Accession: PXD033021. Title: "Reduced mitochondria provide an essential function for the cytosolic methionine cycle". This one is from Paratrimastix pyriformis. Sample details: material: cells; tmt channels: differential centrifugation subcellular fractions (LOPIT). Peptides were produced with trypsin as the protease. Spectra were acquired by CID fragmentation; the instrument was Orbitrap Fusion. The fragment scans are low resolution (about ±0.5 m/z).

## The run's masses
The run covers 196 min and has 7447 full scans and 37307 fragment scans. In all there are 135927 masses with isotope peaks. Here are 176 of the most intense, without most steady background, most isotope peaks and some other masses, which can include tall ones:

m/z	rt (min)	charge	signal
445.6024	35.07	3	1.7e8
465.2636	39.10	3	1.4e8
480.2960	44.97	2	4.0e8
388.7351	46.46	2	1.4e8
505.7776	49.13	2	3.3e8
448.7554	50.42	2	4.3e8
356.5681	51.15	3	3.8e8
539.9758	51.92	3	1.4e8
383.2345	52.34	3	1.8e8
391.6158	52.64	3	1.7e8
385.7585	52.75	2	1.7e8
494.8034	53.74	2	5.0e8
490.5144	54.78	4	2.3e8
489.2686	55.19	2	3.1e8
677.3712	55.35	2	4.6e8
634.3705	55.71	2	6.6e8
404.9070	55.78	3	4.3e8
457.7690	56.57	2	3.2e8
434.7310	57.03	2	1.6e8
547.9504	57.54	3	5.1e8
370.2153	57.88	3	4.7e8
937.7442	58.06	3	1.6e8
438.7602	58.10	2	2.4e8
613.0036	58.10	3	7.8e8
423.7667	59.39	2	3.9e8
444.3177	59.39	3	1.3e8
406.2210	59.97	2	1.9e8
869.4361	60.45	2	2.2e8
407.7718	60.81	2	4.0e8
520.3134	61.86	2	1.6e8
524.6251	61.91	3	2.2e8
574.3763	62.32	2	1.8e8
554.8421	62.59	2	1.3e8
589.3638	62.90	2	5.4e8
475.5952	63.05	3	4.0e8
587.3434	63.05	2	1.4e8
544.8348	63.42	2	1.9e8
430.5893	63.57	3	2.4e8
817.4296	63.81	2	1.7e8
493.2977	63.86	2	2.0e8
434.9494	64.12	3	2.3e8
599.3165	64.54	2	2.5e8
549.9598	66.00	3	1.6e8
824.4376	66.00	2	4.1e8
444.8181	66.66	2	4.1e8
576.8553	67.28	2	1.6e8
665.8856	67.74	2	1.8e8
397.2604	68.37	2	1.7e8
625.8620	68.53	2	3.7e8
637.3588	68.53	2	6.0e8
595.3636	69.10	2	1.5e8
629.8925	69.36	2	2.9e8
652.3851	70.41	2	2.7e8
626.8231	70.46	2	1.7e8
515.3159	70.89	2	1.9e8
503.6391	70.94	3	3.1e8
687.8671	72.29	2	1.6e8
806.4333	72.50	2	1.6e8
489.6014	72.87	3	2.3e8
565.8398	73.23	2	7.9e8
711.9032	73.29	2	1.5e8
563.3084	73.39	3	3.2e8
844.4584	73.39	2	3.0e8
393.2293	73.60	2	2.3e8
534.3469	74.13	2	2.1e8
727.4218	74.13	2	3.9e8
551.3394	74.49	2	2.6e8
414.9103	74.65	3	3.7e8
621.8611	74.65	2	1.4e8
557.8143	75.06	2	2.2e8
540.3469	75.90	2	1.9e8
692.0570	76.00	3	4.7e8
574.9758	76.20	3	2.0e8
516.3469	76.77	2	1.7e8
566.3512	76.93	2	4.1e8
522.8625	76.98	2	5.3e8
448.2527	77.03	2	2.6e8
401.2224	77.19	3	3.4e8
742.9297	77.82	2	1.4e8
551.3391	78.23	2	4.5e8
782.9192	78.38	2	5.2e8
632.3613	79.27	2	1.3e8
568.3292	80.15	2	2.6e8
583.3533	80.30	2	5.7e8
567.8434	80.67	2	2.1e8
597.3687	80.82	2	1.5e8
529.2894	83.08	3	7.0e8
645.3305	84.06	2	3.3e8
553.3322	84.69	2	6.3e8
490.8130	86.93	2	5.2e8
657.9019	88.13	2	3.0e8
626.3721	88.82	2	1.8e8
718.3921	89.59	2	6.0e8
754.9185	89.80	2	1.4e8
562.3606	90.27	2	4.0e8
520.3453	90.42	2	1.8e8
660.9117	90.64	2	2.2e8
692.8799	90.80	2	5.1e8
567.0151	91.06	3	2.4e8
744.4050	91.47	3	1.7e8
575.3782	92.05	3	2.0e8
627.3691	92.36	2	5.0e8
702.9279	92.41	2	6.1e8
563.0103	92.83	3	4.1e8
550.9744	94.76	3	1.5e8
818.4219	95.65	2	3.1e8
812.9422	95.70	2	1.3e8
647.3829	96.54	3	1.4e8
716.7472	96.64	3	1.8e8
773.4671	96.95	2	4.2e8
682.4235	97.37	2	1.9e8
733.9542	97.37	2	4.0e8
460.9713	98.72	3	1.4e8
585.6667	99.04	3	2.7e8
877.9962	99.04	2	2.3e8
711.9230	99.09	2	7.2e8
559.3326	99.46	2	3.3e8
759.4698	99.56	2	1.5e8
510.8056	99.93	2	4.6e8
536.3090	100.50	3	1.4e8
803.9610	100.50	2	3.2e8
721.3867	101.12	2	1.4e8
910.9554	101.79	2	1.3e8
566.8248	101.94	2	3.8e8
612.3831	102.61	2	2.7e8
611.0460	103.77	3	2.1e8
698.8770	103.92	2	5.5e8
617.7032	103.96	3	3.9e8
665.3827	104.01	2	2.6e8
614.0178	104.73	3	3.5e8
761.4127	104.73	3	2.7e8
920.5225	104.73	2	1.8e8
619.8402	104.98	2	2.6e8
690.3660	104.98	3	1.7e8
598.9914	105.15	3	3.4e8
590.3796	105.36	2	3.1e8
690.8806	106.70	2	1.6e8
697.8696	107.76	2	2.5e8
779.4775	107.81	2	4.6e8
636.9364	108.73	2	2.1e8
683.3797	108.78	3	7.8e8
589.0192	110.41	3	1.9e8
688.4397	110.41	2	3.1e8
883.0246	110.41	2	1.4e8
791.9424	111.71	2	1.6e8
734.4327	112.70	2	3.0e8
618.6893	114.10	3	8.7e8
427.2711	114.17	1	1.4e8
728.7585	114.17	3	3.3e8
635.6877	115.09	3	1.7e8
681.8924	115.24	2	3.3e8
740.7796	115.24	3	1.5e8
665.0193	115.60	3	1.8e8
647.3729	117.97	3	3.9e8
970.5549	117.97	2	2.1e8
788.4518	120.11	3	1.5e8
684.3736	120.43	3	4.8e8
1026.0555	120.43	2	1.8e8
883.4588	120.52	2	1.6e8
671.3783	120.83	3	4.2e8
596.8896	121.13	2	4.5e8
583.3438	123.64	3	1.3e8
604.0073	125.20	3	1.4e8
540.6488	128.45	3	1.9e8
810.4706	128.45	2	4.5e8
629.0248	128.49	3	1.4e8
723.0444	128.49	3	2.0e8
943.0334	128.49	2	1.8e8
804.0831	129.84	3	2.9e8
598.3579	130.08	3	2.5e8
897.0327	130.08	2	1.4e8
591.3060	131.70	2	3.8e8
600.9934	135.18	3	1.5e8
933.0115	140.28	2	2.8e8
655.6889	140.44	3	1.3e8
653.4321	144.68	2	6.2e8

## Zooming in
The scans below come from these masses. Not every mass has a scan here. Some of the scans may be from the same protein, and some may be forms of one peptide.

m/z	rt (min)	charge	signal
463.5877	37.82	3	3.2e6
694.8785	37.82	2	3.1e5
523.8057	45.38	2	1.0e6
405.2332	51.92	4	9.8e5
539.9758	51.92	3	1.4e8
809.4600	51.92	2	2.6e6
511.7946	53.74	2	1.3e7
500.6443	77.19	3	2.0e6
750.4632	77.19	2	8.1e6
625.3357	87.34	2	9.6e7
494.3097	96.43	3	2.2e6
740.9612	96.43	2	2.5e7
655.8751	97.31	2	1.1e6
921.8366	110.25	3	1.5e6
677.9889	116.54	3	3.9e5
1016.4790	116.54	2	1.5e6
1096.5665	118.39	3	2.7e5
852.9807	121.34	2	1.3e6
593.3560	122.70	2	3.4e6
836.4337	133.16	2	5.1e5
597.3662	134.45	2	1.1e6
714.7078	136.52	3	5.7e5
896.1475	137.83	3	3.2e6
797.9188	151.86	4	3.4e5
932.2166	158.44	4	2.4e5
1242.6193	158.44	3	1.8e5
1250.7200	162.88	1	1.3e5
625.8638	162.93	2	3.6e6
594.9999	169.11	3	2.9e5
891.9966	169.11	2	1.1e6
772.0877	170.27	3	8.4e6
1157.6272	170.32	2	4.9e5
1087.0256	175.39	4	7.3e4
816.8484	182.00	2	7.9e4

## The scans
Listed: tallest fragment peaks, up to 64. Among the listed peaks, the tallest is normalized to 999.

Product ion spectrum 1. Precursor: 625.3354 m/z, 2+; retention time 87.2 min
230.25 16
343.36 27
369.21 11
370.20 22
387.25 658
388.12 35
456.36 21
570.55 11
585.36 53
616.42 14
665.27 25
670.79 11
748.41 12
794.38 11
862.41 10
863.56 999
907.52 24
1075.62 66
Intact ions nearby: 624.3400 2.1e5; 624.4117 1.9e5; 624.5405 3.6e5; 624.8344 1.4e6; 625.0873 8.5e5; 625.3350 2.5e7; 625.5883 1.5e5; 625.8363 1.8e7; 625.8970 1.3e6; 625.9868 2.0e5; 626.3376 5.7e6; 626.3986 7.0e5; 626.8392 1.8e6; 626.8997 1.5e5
Sequence: (+229.16)-LIEYDPDR [99%]
From: Centromere/microtubule-binding protein cbf5 (PAPYR_3224, A0ABQ8UN45)
Identified fragments: b1 at 343.36; y3-NH3 at 370.20; y3 at 387.25; y3 M+1 at 388.12; b2 at 456.36; b3 at 585.36; y5 at 665.27; b4 at 748.41; b5 at 863.56; y7 at 907.52; b7 at 1075.62

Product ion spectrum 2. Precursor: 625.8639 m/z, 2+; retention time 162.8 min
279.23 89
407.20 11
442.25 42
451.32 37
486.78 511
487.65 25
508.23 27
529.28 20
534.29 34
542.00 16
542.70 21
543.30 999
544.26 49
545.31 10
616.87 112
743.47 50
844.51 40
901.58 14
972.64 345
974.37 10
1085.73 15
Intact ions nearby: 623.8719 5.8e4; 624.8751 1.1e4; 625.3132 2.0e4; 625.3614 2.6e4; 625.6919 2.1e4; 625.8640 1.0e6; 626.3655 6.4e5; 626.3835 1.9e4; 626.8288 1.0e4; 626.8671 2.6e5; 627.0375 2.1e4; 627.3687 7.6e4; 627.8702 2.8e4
Sequence: (+229.16)-GLETLTGALF [99%]
From: Centromere/microtubule-binding protein cbf5 (PAPYR_3224, A0ABQ8UN45)
Identified fragments: y2 at 279.23; y4 at 407.20; y5 at 508.23; b3 at 529.28; prec-H2O(2+) at 616.87; b5 at 743.47; b6 at 844.51; b7 at 901.58; b8 at 972.64; b9 at 1085.73

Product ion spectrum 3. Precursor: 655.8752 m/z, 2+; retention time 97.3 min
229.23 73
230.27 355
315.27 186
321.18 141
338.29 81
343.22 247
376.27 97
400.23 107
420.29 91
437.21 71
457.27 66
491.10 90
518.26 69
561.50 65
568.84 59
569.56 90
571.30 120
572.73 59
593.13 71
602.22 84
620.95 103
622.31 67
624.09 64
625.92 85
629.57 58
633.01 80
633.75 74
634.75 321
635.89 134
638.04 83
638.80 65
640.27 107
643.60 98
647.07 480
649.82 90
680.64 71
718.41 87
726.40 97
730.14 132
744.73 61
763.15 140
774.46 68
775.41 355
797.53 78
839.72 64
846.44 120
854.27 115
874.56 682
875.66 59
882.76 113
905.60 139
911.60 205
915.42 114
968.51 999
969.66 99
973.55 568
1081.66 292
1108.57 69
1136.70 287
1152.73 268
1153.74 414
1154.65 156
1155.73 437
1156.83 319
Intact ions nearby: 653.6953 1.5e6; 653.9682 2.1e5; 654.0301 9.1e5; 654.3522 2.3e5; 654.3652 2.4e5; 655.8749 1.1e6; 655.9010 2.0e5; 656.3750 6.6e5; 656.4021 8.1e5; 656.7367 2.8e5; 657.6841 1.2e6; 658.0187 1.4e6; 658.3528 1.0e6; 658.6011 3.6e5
Sequence: (+229.16)-LGGGGFGVVYR [99%]
From: Mitogen-activated protein kinase kinase kinase 11 (PAPYR_1982, A0ABQ8UTL7)
Identified fragments: a1 at 315.27; y2-NH3 at 321.18; y2 at 338.29; b1 at 343.22; b2 at 400.23; y3-NH3 at 420.29; y3 at 437.21; b3 at 457.27; y4-H2O at 518.26; b5 at 571.30; prec-H2O(2+) at 647.07; b6 at 718.41; b7 at 775.41; y7 at 797.53; b8 at 874.56; b8 M+1 at 875.66; y9 at 911.60; y10 at 968.51; y10 M+1 at 969.66; b9 at 973.55; a10 at 1108.57; b10 at 1136.70

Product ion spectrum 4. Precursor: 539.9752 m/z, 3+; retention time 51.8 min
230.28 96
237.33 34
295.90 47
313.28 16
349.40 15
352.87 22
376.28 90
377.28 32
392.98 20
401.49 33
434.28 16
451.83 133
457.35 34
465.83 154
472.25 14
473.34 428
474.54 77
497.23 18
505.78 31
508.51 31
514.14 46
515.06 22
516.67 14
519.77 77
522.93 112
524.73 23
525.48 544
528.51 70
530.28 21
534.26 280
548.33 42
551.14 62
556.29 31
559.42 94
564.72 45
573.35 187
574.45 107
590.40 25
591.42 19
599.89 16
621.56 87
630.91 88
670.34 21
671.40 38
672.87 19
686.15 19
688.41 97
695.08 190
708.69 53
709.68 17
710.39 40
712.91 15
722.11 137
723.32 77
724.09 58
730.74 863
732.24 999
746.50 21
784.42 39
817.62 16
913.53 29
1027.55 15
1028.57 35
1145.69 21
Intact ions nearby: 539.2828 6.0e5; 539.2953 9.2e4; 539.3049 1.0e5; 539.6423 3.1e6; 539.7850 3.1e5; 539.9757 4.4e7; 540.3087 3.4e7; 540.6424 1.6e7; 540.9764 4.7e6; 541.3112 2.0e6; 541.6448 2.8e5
Sequence: (+229.16)-FGRPNENTPK(+229.16) [98%]
From: Centromere/microtubule-binding protein cbf5 (PAPYR_3224, A0ABQ8UN45)
Identified fragments: y2(2+) at 237.33; b3(2+) at 295.90; y1 at 376.28; b5(2+) at 401.49; b6(2+) at 465.83; y2 at 473.34; b7(2+) at 522.93; prec-H2O(3+) at 534.26; y3-H2O at 556.29; b8(2+) or b3-NH3 at 573.35; b3 at 590.40; y9(2+) at 621.56; y4-NH3 at 671.40; y4 at 688.41; b5-NH3 at 784.42; y7 at 1028.57; b8 at 1145.69

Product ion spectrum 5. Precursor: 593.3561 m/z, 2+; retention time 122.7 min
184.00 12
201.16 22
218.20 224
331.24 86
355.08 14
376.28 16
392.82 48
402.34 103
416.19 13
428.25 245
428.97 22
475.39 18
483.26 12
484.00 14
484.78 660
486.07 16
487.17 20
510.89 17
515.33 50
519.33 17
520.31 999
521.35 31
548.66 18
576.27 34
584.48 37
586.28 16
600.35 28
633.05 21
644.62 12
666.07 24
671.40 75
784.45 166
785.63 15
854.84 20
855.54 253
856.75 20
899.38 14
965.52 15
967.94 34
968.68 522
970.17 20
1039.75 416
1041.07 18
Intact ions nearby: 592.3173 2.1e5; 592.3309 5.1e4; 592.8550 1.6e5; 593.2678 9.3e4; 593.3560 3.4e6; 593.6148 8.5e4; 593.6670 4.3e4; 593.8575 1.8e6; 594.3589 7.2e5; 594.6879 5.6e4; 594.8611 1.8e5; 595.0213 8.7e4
Sequence: (+229.16)-GEAIALAIAQ [99%]
From: Centromere/microtubule-binding protein cbf5 (PAPYR_3224, A0ABQ8UN45)
Identified fragments: y2-NH3 at 201.16; y2 at 218.20; y3 at 331.24; y4 at 402.34; b3 at 487.17; y5 at 515.33; prec-H2O(2+) at 584.48; b4 at 600.35; b5 at 671.40; b6 at 784.45; b6 M+1 at 785.63; b7 at 855.54; b8 at 968.68; b9 at 1039.75

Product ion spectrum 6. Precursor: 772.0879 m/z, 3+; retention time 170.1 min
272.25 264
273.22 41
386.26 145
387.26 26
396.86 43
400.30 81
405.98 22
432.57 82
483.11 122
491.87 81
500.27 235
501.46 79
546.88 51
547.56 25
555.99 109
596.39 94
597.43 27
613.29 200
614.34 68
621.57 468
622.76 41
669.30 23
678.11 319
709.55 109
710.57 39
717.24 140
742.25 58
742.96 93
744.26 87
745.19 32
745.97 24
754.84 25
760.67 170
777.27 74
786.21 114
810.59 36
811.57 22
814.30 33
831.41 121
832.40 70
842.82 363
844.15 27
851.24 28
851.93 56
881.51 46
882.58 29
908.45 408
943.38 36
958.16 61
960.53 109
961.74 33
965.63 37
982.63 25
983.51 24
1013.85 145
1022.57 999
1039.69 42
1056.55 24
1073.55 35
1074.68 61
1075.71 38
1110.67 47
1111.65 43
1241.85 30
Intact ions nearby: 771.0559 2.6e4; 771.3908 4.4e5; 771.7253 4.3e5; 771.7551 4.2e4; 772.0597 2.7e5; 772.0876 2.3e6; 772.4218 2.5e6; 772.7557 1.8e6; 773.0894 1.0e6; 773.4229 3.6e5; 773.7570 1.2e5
Sequence: (+229.16)-GIPVITATQMLESMINNPR [99%]
From: Pyruvate kinase (PAPYR_3216, A0ABQ8UQ29)
Identified fragments: y2 at 272.25; y3 at 386.26; y3 M+1 at 387.26; b2 at 400.30; b8(2+) at 491.87; y4 at 500.27; y4 M+1 at 501.46; b9-H2O(2+) at 546.88; b9(2+) at 555.99; b4 at 596.39; b4 M+1 at 597.43; y5 at 613.29; y5 M+1 at 614.34; b10(2+) at 621.57; b11(2+) at 678.11; b5 at 709.55; b5 M+1 at 710.57; y12(2+) at 717.24; b13(2+) at 786.21; b6 at 810.59; b6 M+1 at 811.57; y7 at 831.41; y7 M+1 at 832.40; b14-H2O(2+) at 842.82; b7 at 881.51; b7 M+1 at 882.58; b15(2+) at 908.45; y17(2+) at 958.16; y8 at 960.53; b8 at 982.63; y9-NH3 at 1056.55; y9 at 1073.55; b9 at 1110.67; b10 at 1241.85

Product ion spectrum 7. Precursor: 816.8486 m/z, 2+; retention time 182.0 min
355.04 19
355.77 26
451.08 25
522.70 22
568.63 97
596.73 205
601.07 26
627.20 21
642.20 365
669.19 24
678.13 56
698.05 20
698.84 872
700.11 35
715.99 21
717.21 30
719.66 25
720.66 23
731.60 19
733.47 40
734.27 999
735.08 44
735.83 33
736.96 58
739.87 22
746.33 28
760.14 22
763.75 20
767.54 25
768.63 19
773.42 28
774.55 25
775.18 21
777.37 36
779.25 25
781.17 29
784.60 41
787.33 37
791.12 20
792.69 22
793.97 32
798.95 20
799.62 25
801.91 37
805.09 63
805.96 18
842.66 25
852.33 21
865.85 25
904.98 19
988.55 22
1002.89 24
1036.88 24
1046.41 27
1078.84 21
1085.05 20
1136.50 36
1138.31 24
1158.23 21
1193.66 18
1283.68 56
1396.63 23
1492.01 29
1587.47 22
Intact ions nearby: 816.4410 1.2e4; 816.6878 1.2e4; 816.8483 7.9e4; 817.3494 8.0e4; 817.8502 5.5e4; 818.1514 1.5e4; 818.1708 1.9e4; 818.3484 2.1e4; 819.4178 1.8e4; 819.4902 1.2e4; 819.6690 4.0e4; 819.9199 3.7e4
Sequence: unidentified

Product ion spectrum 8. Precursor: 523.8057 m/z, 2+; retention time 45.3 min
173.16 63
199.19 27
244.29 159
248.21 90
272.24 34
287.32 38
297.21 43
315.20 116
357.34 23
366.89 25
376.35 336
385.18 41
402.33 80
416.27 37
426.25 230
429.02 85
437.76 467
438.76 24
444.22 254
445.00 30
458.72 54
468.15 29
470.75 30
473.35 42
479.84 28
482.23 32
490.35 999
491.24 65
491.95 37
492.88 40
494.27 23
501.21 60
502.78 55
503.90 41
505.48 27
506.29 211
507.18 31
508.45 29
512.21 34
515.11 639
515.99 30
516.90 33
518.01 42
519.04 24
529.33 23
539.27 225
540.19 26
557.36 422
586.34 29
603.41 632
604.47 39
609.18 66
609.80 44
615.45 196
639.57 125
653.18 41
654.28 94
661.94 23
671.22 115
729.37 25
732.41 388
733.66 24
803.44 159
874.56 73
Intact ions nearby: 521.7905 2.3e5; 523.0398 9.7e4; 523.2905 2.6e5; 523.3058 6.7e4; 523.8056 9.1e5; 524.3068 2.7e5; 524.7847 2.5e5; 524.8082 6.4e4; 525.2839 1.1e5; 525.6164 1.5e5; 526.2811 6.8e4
Sequence: TAAAELNK(+229.16) [99%]
From: Pyruvate kinase (PAPYR_3216, A0ABQ8UQ29)
Identified fragments: b2 at 173.16; b3 at 244.29; b4-H2O at 297.21; b4 at 315.20; y1 at 376.35; a5 at 416.27; b5-H2O at 426.25; y6-H2O(2+) at 429.02; y6(2+) at 437.76; b5 at 444.22; y2 at 490.35; y2 M+1 at 491.24; prec-H2O(2+) at 515.11; a6 at 529.33; b6-H2O at 539.27; b6-H2O M+1 at 540.19; b6 at 557.36; y3 at 603.41; y3 M+1 at 604.47; b7-NH3 at 654.28; b7 at 671.22; y4 at 732.41; y5 at 803.44; y6 at 874.56

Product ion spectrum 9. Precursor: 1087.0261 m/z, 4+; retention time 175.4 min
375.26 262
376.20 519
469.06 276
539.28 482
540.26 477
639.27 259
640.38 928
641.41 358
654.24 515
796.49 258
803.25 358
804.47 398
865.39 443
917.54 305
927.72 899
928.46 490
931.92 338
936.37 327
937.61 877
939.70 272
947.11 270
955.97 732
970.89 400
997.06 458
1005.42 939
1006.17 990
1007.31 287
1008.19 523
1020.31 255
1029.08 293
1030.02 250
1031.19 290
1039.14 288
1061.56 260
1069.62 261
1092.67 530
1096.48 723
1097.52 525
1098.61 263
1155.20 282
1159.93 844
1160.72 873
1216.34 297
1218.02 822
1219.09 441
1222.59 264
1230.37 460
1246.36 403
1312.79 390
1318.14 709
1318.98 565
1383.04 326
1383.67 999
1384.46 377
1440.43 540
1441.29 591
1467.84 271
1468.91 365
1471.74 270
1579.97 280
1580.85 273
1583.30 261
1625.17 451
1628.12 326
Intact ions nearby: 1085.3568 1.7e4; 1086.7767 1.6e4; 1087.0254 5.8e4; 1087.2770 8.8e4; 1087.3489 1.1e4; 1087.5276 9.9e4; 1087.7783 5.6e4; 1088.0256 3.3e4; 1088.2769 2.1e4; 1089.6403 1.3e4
Sequence: (+229.16)-WNTAYAC(+57.02)PLC(+57.02)LPTDIETVVGGC(+57.02)IDGMQSTTYTYK(+229.16) picked at isotope +1 [90%]
From: MRH domain-containing protein (PAPYR_9911, A0ABQ8UCW2)
Identified fragments: y1 at 376.20; y2 at 539.28; y3 at 640.38; y3 M+1 at 641.41; b5 at 865.39; b6 at 936.37; b14(2+) or y15-H2O(2+) at 947.11; y15(2+) at 955.97; y6 at 1005.42; y7 at 1092.67; b7 at 1096.48; b7 M+1 at 1097.52; b19(2+) at 1218.02; b20(2+) at 1246.36; y23(2+) at 1383.04; b24(2+) at 1468.91; y27(2+) at 1625.17

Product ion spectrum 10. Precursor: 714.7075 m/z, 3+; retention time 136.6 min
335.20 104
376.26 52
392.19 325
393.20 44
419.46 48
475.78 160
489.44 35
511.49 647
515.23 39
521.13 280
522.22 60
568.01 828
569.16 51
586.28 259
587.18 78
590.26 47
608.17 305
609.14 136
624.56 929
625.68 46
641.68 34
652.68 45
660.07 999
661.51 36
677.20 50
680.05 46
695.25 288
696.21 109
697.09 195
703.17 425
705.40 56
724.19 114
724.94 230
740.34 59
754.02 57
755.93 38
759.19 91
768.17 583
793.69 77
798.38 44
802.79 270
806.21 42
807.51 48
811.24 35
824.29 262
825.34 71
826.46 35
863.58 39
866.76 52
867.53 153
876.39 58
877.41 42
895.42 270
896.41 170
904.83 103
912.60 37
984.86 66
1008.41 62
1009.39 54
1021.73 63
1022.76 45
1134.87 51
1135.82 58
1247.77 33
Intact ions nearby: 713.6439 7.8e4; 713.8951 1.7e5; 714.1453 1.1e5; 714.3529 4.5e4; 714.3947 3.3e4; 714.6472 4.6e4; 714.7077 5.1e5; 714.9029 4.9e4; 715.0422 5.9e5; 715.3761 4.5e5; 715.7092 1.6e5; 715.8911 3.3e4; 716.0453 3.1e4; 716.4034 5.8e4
Sequence: (+229.16)-VDAAPGPLALLAESSEGC(+57.02)R [99%]
From: Xaa-Pro aminopeptidase 1 (PAPYR_6459, A0ABQ8UF95)
Identified fragments: y2 at 335.20; y3 at 392.19; y3 M+1 at 393.20; b8(2+) at 475.78; b9(2+) at 511.49; b3 at 515.23; y4 at 521.13; y4 M+1 at 522.22; b10(2+) at 568.01; b4 at 586.28; b4 M+1 at 587.18; y5-H2O at 590.26; y5 at 608.17; y5 M+1 at 609.14; b11(2+) at 624.56; b12(2+) at 660.07; y6-H2O at 677.20; y6 at 695.25; y6 M+1 at 696.21; b13(2+) at 724.19; b6 at 740.34; b14-H2O(2+) at 759.19; b14(2+) at 768.17; y7 at 824.29; y7 M+1 at 825.34; y8 at 895.42; y8 M+1 at 896.41; b17(2+) at 904.83; y9 at 1008.41; b11 at 1247.77

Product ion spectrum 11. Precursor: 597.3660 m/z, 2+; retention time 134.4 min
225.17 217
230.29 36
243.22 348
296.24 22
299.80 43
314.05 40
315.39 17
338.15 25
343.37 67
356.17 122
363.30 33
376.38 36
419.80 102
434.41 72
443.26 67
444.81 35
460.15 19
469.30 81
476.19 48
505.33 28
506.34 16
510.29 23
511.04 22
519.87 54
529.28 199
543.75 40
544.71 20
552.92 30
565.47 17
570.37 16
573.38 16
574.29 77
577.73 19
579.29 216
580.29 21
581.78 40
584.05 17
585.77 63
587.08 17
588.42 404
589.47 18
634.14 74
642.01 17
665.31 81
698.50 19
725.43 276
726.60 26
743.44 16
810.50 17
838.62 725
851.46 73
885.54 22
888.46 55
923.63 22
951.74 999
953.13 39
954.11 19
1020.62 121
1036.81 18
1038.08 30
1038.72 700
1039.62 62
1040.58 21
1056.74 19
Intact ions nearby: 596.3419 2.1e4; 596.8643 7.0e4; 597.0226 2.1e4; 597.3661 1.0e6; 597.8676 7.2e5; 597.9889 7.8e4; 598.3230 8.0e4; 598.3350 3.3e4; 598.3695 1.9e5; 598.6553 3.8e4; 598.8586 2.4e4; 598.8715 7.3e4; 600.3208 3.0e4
Sequence: (+229.16)-LWPVLISH [99%]
From: CPBP family intramembrane metalloprotease (PAPYR_777, A0ABQ8UWB1)
Identified fragments: y2-H2O at 225.17; y2 at 243.22; y3-H2O at 338.15; b1 at 343.37; y3 at 356.17; y4 at 469.30; b2 at 529.28; prec-H2O(2+) at 588.42; y6 at 665.31; b4 at 725.43; b4 M+1 at 726.60; b5 at 838.62; y7 at 851.46; a6 at 923.63; b6 at 951.74; b7-H2O at 1020.62; b7 at 1038.72; b7 M+1 at 1039.62

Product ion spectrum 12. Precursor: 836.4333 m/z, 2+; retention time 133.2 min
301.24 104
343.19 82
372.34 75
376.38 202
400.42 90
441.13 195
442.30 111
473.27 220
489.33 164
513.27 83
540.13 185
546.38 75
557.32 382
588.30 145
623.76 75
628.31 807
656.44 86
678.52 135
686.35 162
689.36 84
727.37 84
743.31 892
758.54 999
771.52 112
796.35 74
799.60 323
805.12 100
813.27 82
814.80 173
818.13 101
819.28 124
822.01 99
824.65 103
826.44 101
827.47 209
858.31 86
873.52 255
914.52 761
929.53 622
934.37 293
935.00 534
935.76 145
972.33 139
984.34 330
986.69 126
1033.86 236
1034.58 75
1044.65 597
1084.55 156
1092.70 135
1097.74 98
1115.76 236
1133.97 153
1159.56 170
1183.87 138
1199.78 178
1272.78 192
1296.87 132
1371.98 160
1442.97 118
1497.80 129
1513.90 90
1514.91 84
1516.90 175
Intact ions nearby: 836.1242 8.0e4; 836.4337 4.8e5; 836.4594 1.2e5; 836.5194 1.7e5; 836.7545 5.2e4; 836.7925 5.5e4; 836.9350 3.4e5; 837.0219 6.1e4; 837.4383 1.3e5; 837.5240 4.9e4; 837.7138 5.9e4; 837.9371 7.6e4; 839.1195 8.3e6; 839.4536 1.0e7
Sequence: (+229.16)-AVLDWDYYIER [99%]
From: DNA polymerase epsilon catalytic subunit (PAPYR_5193, A0ABQ8UNM0)
Identified fragments: b1 at 301.24; b2 at 400.42; b3 at 513.27; b4 at 628.31; y10(2+) at 686.35; y5 at 743.31; b5-H2O at 796.35; prec-H2O(2+) at 827.47; y6 at 858.31; b6 at 929.53; y7 at 1044.65; b7 at 1092.70; y8 at 1159.56; y9 at 1272.78; b10 at 1497.80

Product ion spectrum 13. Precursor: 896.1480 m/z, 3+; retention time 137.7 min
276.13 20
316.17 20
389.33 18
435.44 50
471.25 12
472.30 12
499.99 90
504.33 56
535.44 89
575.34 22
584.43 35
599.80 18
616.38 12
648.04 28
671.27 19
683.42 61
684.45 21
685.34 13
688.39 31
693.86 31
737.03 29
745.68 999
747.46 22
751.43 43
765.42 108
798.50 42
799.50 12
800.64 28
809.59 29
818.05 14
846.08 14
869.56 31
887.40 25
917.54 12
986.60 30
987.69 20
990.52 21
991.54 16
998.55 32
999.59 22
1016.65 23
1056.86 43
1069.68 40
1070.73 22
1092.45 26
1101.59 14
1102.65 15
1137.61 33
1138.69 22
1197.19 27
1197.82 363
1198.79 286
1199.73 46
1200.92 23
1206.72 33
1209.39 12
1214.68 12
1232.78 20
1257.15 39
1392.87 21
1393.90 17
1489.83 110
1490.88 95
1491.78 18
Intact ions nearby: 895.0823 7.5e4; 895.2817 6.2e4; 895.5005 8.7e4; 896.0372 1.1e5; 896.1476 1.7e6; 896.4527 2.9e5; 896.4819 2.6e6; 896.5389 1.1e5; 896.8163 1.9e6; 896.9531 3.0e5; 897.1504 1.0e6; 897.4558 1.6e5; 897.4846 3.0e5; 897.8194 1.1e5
Sequence: (+229.16)-QILVDAEAQPPSAFSSQLADITR [99%]
From: Pyruvate kinase (PAPYR_3216, A0ABQ8UQ29)
Identified fragments: y3 at 389.33; b7(2+) at 499.99; y4 at 504.33; b8(2+) at 535.44; y5 at 575.34; b3 at 584.43; b4 at 683.42; b4 M+1 at 684.45; y6 at 688.39; y14(2+) at 745.68; y15(2+) at 809.59; b6 at 869.56; y9 at 990.52; y9 M+1 at 991.54; b7 at 998.55; b7 M+1 at 999.59; b8 at 1069.68; b8 M+1 at 1070.73; y10 at 1137.61; y10 M+1 at 1138.69; b21-H2O(2+) at 1197.19; b9 at 1197.82; b9 M+1 at 1198.79; y13 at 1392.87; y13 M+1 at 1393.90; y14 at 1489.83; y14 M+1 at 1490.88

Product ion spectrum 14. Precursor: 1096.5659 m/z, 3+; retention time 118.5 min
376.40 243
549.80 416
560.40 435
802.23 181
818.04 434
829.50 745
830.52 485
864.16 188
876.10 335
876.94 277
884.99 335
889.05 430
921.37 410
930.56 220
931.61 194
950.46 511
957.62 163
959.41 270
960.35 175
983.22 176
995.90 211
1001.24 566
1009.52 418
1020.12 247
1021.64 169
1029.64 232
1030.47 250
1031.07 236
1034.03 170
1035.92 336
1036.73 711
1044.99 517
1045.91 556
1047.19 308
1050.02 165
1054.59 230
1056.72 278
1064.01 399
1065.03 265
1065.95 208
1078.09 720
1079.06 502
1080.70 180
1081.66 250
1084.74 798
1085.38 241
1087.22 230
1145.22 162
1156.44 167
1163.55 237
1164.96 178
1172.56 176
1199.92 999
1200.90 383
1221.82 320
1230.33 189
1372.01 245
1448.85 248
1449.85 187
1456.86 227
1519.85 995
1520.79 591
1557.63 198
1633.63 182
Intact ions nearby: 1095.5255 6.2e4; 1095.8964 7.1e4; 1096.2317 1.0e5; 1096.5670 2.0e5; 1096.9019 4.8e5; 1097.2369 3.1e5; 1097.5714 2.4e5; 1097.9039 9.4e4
Sequence: (+229.16)-EW(+3.99)TSGYVDYNAPAGTATATPATPATALK(+229.16) [35%]
From: Centromere/microtubule-binding protein cbf5 (PAPYR_3224, A0ABQ8UN45), if the peptide is right
Identified fragments: y1 at 376.40; y9(2+) at 549.80; y3 at 560.40; y6 at 829.50; y6 M+1 at 830.52; b14-H2O(2+) at 864.16; y17(2+) at 884.99; y7 at 930.56; b6 at 957.62; b16(2+) at 959.41; b17(2+) at 1009.52; b18-H2O(2+) at 1035.92; b18(2+) at 1044.99; b7 at 1056.72; y9-H2O at 1080.70; y9-NH3 at 1081.66; y10 at 1199.92; y10 M+1 at 1200.90; b22(2+) at 1230.33; y12 at 1372.01; b10 at 1448.85; b10 M+1 at 1449.85; b11 at 1519.85; b11 M+1 at 1520.79

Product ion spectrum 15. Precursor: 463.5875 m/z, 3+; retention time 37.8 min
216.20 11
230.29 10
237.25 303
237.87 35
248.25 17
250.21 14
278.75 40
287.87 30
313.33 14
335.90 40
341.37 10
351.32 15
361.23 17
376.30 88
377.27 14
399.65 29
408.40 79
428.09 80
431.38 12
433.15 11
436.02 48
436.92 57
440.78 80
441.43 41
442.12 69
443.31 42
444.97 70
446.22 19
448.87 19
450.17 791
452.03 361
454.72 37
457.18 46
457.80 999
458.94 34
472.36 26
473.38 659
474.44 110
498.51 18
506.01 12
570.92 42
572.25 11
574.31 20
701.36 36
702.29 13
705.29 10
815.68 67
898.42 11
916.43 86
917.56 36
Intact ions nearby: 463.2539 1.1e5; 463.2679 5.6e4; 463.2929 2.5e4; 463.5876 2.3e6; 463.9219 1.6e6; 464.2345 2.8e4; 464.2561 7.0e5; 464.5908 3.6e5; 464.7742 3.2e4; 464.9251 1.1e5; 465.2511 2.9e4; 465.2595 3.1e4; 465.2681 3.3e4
Against scan 4, the neutral mass is about 229.16 Da lighter. Shared peaks include scan 4's y1, y2 and y2(2+). Moved by the same mass, divided by the ion's charge: that scan's b7(2+) to 408.40, b8 to 916.43.
Sequence: FGRPNENTPK(+229.16) [99%]
From: Centromere/microtubule-binding protein cbf5 (PAPYR_3224, A0ABQ8UN45)
Identified fragments: y2(2+) at 237.25; y3(2+) at 287.87; y1 at 376.30; y1 M+1 at 377.27; b7(2+) at 408.40; b8-H2O(2+) or b8-NH3(2+) at 450.17; prec-H2O(3+) at 457.80; y2 at 473.38; y2 M+1 at 474.44; b6 at 701.36; b6 M+1 at 702.29; b8 at 916.43; b8 M+1 at 917.56

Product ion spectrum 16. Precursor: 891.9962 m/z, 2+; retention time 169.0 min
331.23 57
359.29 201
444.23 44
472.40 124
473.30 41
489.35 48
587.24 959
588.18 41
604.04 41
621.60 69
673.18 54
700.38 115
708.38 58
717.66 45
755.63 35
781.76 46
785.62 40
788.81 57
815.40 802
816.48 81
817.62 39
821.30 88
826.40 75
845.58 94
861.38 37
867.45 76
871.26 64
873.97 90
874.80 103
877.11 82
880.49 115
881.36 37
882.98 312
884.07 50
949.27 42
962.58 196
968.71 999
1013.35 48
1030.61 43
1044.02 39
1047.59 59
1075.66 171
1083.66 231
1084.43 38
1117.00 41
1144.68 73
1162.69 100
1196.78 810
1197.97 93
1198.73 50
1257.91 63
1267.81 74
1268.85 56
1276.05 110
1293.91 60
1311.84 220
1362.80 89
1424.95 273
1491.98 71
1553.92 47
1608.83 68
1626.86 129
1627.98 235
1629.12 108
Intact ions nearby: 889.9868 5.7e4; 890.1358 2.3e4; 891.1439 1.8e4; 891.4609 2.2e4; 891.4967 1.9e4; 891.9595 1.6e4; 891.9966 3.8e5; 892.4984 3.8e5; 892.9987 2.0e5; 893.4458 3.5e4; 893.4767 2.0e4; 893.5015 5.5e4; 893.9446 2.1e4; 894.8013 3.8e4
Sequence: (+229.16)-ELDIDFLSLSFVR [99%]
From: Pyruvate kinase (PAPYR_3216, A0ABQ8UQ29)
Identified fragments: a1 at 331.23; b1 at 359.29; a2 at 444.23; b2 at 472.40; b2 M+1 at 473.30; b3 at 587.24; b3 M+1 at 588.18; y5 at 621.60; b4 at 700.38; y6 at 708.38; b5 at 815.40; b5 M+1 at 816.48; y7 at 821.30; prec-H2O(2+) at 882.98; b6 at 962.58; y8 at 968.71; a7 at 1047.59; b7 at 1075.66; y9 at 1083.66; b8-H2O at 1144.68; b8 at 1162.69; y10 at 1196.78; y10 M+1 at 1197.97; b9-H2O at 1257.91; y11-H2O at 1293.91; y11 at 1311.84; b10 at 1362.80; y12 at 1424.95; b11-H2O at 1491.98; b12 at 1608.83

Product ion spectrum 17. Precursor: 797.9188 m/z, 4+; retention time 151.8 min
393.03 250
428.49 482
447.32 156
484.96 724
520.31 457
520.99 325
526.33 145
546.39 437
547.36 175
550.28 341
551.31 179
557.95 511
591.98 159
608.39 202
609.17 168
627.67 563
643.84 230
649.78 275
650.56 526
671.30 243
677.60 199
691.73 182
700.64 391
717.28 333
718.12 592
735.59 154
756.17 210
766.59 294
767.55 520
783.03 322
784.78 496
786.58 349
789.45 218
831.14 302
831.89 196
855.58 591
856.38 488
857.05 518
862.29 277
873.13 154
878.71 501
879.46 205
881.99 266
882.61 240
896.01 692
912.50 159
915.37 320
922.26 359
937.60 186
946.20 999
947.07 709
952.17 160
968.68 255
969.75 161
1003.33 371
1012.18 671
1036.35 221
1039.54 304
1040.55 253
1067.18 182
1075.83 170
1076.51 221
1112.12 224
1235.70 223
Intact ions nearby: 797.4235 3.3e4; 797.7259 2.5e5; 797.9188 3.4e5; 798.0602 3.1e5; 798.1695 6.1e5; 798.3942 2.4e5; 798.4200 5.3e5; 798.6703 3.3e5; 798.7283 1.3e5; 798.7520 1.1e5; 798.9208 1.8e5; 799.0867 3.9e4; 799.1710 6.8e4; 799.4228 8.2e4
Against scan 5, this peptide measures about 2002.95 Da heavier. Shared peaks include that scan's b5, b7, b8 and b9.
Sequence: (+229.16)-GEAIALAIAQMTEQVM(+15.99)ATC(+57.02)DHGVVAK(+229.16) [99%]
From: Centromere/microtubule-binding protein cbf5 (PAPYR_3224, A0ABQ8UN45)
Identified fragments: y2 at 447.32; y3 at 546.39; y3 M+1 at 547.36; y9(2+) at 608.39; b5 at 671.30; b13-H2O(2+) at 756.17; b6-H2O at 766.59; y13(2+) at 831.14; b7 at 855.58; b15(2+) at 878.71; y15(2+) at 946.20; b16(2+) at 952.17; b8 at 968.68; b8 M+1 at 969.75; b9 at 1039.54; b9 M+1 at 1040.55; y17(2+) at 1075.83

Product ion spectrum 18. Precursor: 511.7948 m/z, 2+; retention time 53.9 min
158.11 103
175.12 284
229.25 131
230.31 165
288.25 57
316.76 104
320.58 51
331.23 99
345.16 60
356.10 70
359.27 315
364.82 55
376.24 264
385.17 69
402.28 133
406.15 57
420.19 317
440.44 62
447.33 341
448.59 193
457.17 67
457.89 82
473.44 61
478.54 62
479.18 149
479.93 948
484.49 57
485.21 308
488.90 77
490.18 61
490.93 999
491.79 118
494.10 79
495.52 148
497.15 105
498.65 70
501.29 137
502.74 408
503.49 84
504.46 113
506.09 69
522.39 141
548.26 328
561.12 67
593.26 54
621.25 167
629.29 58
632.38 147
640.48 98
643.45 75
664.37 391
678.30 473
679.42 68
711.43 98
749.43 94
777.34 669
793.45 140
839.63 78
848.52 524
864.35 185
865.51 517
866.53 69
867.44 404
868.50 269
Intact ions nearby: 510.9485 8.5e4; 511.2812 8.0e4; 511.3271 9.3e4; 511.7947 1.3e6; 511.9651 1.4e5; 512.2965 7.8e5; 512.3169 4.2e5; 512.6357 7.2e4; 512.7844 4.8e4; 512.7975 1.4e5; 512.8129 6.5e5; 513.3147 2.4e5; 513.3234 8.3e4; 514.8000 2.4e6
Sequence: (+229.16)-EYVGVAR [99%]
From: Centromere/microtubule-binding protein cbf5 (PAPYR_3224, A0ABQ8UN45)
Identified fragments: y1-NH3 at 158.11; y1 at 175.12; a1 at 331.23; y3 at 345.16; b1 at 359.27; y4-NH3 at 385.17; y4 at 402.28; y5 at 501.29; prec-H2O(2+) at 502.74; b2-H2O at 504.46; b2 at 522.39; a3 at 593.26; b3 at 621.25; y6 at 664.37; b4 at 678.30; b4 M+1 at 679.42; b5 at 777.34; b6 at 848.52

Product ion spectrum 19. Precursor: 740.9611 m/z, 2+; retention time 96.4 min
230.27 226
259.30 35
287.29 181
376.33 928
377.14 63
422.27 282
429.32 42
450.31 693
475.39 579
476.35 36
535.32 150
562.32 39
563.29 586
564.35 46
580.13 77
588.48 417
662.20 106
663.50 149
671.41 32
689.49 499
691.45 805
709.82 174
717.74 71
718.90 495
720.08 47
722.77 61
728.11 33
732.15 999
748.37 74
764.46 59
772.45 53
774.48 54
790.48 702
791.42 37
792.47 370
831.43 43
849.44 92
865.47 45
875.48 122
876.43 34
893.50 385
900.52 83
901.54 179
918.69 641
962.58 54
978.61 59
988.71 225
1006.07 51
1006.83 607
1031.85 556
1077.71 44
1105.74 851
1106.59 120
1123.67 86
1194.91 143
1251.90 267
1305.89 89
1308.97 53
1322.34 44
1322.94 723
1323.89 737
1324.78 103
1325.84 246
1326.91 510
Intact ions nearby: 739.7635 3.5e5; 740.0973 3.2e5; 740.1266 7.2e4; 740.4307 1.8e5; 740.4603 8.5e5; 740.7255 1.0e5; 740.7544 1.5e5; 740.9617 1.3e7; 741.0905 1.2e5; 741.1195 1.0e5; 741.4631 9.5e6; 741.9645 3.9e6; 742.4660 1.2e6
Sequence: (+229.16)-GYLQTTLVK(+229.16) [99%]
From: CPBP family intramembrane metalloprotease (PAPYR_777, A0ABQ8UWB1)
Identified fragments: a1 at 259.30; b1 at 287.29; y1 at 376.33; y1 M+1 at 377.14; a2 at 422.27; b2 at 450.31; y2 at 475.39; y2 M+1 at 476.35; a3 at 535.32; b3 at 563.29; b3 M+1 at 564.35; y3 at 588.48; a4 at 663.50; y4-H2O at 671.41; y4 at 689.49; b4 at 691.45; prec-H2O(2+) at 732.15; a5 at 764.46; b5-H2O at 774.48; y5 at 790.48; y5 M+1 at 791.42; b5 at 792.47; a6 at 865.47; b6-H2O at 875.48; b6 at 893.50; y6-H2O at 900.52; y6-NH3 at 901.54; y6 at 918.69; a7 at 978.61; b7-H2O at 988.71; y7 at 1031.85; a8 at 1077.71; b8 at 1105.74; b8 M+1 at 1106.59; y8 at 1194.91

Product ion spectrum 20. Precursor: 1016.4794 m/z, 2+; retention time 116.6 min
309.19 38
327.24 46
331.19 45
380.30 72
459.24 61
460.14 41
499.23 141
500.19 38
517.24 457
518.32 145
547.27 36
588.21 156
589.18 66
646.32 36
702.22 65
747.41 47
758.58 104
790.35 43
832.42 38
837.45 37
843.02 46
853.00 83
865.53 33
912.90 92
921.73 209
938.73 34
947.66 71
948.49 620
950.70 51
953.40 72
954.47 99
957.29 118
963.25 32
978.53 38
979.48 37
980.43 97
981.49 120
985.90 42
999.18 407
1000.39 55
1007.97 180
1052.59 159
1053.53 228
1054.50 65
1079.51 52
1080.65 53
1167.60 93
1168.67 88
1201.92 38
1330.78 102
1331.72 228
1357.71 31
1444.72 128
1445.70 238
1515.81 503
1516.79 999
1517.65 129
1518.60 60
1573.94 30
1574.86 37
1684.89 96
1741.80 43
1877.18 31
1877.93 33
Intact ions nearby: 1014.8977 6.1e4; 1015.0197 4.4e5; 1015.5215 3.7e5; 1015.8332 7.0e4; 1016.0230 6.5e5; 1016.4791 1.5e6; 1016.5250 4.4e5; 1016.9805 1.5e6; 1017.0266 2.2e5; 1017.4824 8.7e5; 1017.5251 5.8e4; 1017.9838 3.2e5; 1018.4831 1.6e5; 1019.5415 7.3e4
Sequence: (+229.16)-EWTSGYVDYNAPAGTAT [99%]
From: Centromere/microtubule-binding protein cbf5 (PAPYR_3224, A0ABQ8UN45)
Identified fragments: y6-H2O at 499.23; y6-H2O M+1 at 500.19; y6 at 517.24; y6 M+1 at 518.32; y7 at 588.21; y7 M+1 at 589.18; b3 at 646.32; y8 at 702.22; b5 at 790.35; y9 at 865.53; b6 at 953.40; y10 at 980.43; b7 at 1052.59; y11 at 1079.51; b8 at 1167.60; b9 at 1330.78; b10 at 1444.72; b11 at 1515.81

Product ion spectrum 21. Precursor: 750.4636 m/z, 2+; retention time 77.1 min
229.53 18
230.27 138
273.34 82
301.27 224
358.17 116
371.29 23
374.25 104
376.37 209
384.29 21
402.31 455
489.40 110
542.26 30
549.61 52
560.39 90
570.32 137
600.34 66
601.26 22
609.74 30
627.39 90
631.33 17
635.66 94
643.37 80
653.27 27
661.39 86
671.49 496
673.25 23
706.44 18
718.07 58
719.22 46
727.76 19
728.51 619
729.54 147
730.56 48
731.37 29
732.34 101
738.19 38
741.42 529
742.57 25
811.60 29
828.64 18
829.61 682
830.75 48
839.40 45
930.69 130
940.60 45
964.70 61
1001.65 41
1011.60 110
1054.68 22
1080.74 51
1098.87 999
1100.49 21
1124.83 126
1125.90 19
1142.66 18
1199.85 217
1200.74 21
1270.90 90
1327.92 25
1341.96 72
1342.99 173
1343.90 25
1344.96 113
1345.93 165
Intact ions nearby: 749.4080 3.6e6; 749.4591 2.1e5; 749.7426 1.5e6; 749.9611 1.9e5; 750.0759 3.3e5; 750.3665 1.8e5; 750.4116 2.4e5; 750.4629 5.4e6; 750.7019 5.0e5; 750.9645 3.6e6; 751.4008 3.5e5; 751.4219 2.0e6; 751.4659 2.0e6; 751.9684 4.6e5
Sequence: (+229.16)-ATPATPATALK(+229.16) [99%]
From: Centromere/microtubule-binding protein cbf5 (PAPYR_3224, A0ABQ8UN45)
Identified fragments: a1 at 273.34; b1 at 301.27; a2 at 374.25; y1 at 376.37; b2-H2O at 384.29; b2 at 402.31; y2 at 489.40; y3 at 560.39; b4 at 570.32; y10(2+) at 600.34; y4 at 661.39; b5 at 671.49; prec-H2O(2+) at 741.42; y6 at 829.61; y6 M+1 at 830.75; b7 at 839.40; y7 at 930.69; b8 at 940.60; y8 at 1001.65; b9 at 1011.60; y9-H2O at 1080.74; y9 at 1098.87; b10 at 1124.83; b10 M+1 at 1125.90; y10 at 1199.85; y10 M+1 at 1200.74

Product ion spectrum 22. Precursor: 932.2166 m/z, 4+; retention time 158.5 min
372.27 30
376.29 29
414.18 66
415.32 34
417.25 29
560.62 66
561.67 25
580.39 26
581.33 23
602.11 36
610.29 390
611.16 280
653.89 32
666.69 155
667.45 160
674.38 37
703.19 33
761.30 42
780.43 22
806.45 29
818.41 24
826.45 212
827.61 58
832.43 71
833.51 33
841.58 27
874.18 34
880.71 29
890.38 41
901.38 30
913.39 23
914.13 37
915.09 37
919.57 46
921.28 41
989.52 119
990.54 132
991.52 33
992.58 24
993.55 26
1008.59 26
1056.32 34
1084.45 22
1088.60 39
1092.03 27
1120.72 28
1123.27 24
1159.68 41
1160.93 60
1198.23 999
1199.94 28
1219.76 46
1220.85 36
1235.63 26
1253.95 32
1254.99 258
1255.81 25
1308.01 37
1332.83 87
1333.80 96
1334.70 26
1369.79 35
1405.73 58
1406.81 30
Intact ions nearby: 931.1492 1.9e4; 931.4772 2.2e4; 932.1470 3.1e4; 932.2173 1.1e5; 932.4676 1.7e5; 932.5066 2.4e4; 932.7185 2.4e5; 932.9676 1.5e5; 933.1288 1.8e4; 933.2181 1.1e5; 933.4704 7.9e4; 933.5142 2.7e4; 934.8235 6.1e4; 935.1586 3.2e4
Sequence: (+229.16)-AIPSYAC(+57.02)QVLPEGYSVDAGDMIAVYPLQDTPR [90%]
From: MRH domain-containing protein (PAPYR_9911, A0ABQ8UCW2)
Identified fragments: b9(2+) at 610.29; b5 at 761.30; y7 at 826.45; y7 M+1 at 827.61; b6 at 832.43; b6 M+1 at 833.51; y8 at 989.52; y9 at 1088.60; b8 at 1120.72; y10 at 1159.68; b9 at 1219.76; b9 M+1 at 1220.85; b10 at 1332.83

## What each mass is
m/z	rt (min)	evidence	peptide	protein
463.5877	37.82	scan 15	FGRPNENTPK(+229.16)	Centromere/microtubule-binding protein cbf5 (A0ABQ8UN45)
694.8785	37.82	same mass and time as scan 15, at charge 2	FGRPNENTPK(+229.16)	Centromere/microtubule-binding protein cbf5 (A0ABQ8UN45)
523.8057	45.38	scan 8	TAAAELNK(+229.16)	Pyruvate kinase (A0ABQ8UQ29)
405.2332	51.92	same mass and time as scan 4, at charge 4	(+229.16)-FGRPNENTPK(+229.16)	Centromere/microtubule-binding protein cbf5 (A0ABQ8UN45)
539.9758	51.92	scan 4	(+229.16)-FGRPNENTPK(+229.16)	Centromere/microtubule-binding protein cbf5 (A0ABQ8UN45)
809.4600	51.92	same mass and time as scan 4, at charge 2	(+229.16)-FGRPNENTPK(+229.16)	Centromere/microtubule-binding protein cbf5 (A0ABQ8UN45)
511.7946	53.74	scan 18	(+229.16)-EYVGVAR	Centromere/microtubule-binding protein cbf5 (A0ABQ8UN45)
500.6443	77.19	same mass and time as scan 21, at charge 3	(+229.16)-ATPATPATALK(+229.16)	Centromere/microtubule-binding protein cbf5 (A0ABQ8UN45)
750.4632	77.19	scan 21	(+229.16)-ATPATPATALK(+229.16)	Centromere/microtubule-binding protein cbf5 (A0ABQ8UN45)
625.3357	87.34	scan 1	(+229.16)-LIEYDPDR	Centromere/microtubule-binding protein cbf5 (A0ABQ8UN45)
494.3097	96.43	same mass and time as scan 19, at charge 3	(+229.16)-GYLQTTLVK(+229.16)	CPBP family intramembrane metalloprotease (A0ABQ8UWB1)
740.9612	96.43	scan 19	(+229.16)-GYLQTTLVK(+229.16)	CPBP family intramembrane metalloprotease (A0ABQ8UWB1)
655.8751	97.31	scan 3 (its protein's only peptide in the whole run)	(+229.16)-LGGGGFGVVYR	Mitogen-activated protein kinase kinase kinase 11 (A0ABQ8UTL7) (rests on one peptide)
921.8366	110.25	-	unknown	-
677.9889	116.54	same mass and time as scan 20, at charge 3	(+229.16)-EWTSGYVDYNAPAGTAT	Centromere/microtubule-binding protein cbf5 (A0ABQ8UN45)
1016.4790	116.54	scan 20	(+229.16)-EWTSGYVDYNAPAGTAT	Centromere/microtubule-binding protein cbf5 (A0ABQ8UN45)
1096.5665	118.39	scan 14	(+229.16)-EW(+3.99)TSGYVDYNAPAGTATATPATPATALK(+229.16) (only a guess)	Centromere/microtubule-binding protein cbf5 (A0ABQ8UN45), if the peptide is right
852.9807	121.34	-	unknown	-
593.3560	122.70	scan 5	(+229.16)-GEAIALAIAQ	Centromere/microtubule-binding protein cbf5 (A0ABQ8UN45)
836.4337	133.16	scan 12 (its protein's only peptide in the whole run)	(+229.16)-AVLDWDYYIER	DNA polymerase epsilon catalytic subunit (A0ABQ8UNM0) (rests on one peptide)
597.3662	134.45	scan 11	(+229.16)-LWPVLISH	CPBP family intramembrane metalloprotease (A0ABQ8UWB1)
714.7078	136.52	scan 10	(+229.16)-VDAAPGPLALLAESSEGC(+57.02)R	Xaa-Pro aminopeptidase 1 (A0ABQ8UF95)
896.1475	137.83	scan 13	(+229.16)-QILVDAEAQPPSAFSSQLADITR	Pyruvate kinase (A0ABQ8UQ29)
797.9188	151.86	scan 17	(+229.16)-GEAIALAIAQMTEQVM(+15.99)ATC(+57.02)DHGVVAK(+229.16)	Centromere/microtubule-binding protein cbf5 (A0ABQ8UN45)
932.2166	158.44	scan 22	(+229.16)-AIPSYAC(+57.02)QVLPEGYSVDAGDMIAVYPLQDTPR	MRH domain-containing protein (A0ABQ8UCW2)
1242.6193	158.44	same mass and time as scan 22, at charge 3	(+229.16)-AIPSYAC(+57.02)QVLPEGYSVDAGDMIAVYPLQDTPR	MRH domain-containing protein (A0ABQ8UCW2)
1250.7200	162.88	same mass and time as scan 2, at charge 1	(+229.16)-GLETLTGALF	Centromere/microtubule-binding protein cbf5 (A0ABQ8UN45)
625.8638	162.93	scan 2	(+229.16)-GLETLTGALF	Centromere/microtubule-binding protein cbf5 (A0ABQ8UN45)
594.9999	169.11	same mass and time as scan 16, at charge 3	(+229.16)-ELDIDFLSLSFVR	Pyruvate kinase (A0ABQ8UQ29)
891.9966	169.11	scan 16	(+229.16)-ELDIDFLSLSFVR	Pyruvate kinase (A0ABQ8UQ29)
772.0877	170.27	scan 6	(+229.16)-GIPVITATQMLESMINNPR	Pyruvate kinase (A0ABQ8UQ29)
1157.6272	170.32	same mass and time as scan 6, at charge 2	(+229.16)-GIPVITATQMLESMINNPR	Pyruvate kinase (A0ABQ8UQ29)
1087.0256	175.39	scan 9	(+229.16)-WNTAYAC(+57.02)PLC(+57.02)LPTDIETVVGGC(+57.02)IDGMQSTTYTYK(+229.16) picked at isotope +1	MRH domain-containing protein (A0ABQ8UCW2)
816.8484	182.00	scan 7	unknown	-

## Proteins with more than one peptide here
- Scans 1, 2, 4, 5, 15, 17, 18, 20 and 21: 8 peptides of Centromere/microtubule-binding protein cbf5 (PAPYR_3224, A0ABQ8UN45). These scans cover residues 130-136, 150-159, 182-189, 318-343 and 379-416 of its 849 residues. Scan 14 may belong here too.
- Scans 6, 8, 13 and 16: 4 peptides of Pyruvate kinase (PAPYR_3216, A0ABQ8UQ29). These scans cover residues 53-60, 190-202, 277-295 and 336-358 of its 642 residues.
- Scans 9 and 22: 2 peptides of MRH domain-containing protein (PAPYR_9911, A0ABQ8UCW2). These scans cover residues 34-65 and 119-152 of its 304 residues.
- Scans 11 and 19: 2 peptides of CPBP family intramembrane metalloprotease (PAPYR_777, A0ABQ8UWB1). These scans cover residues 170-178 and 226-233 of its 248 residues.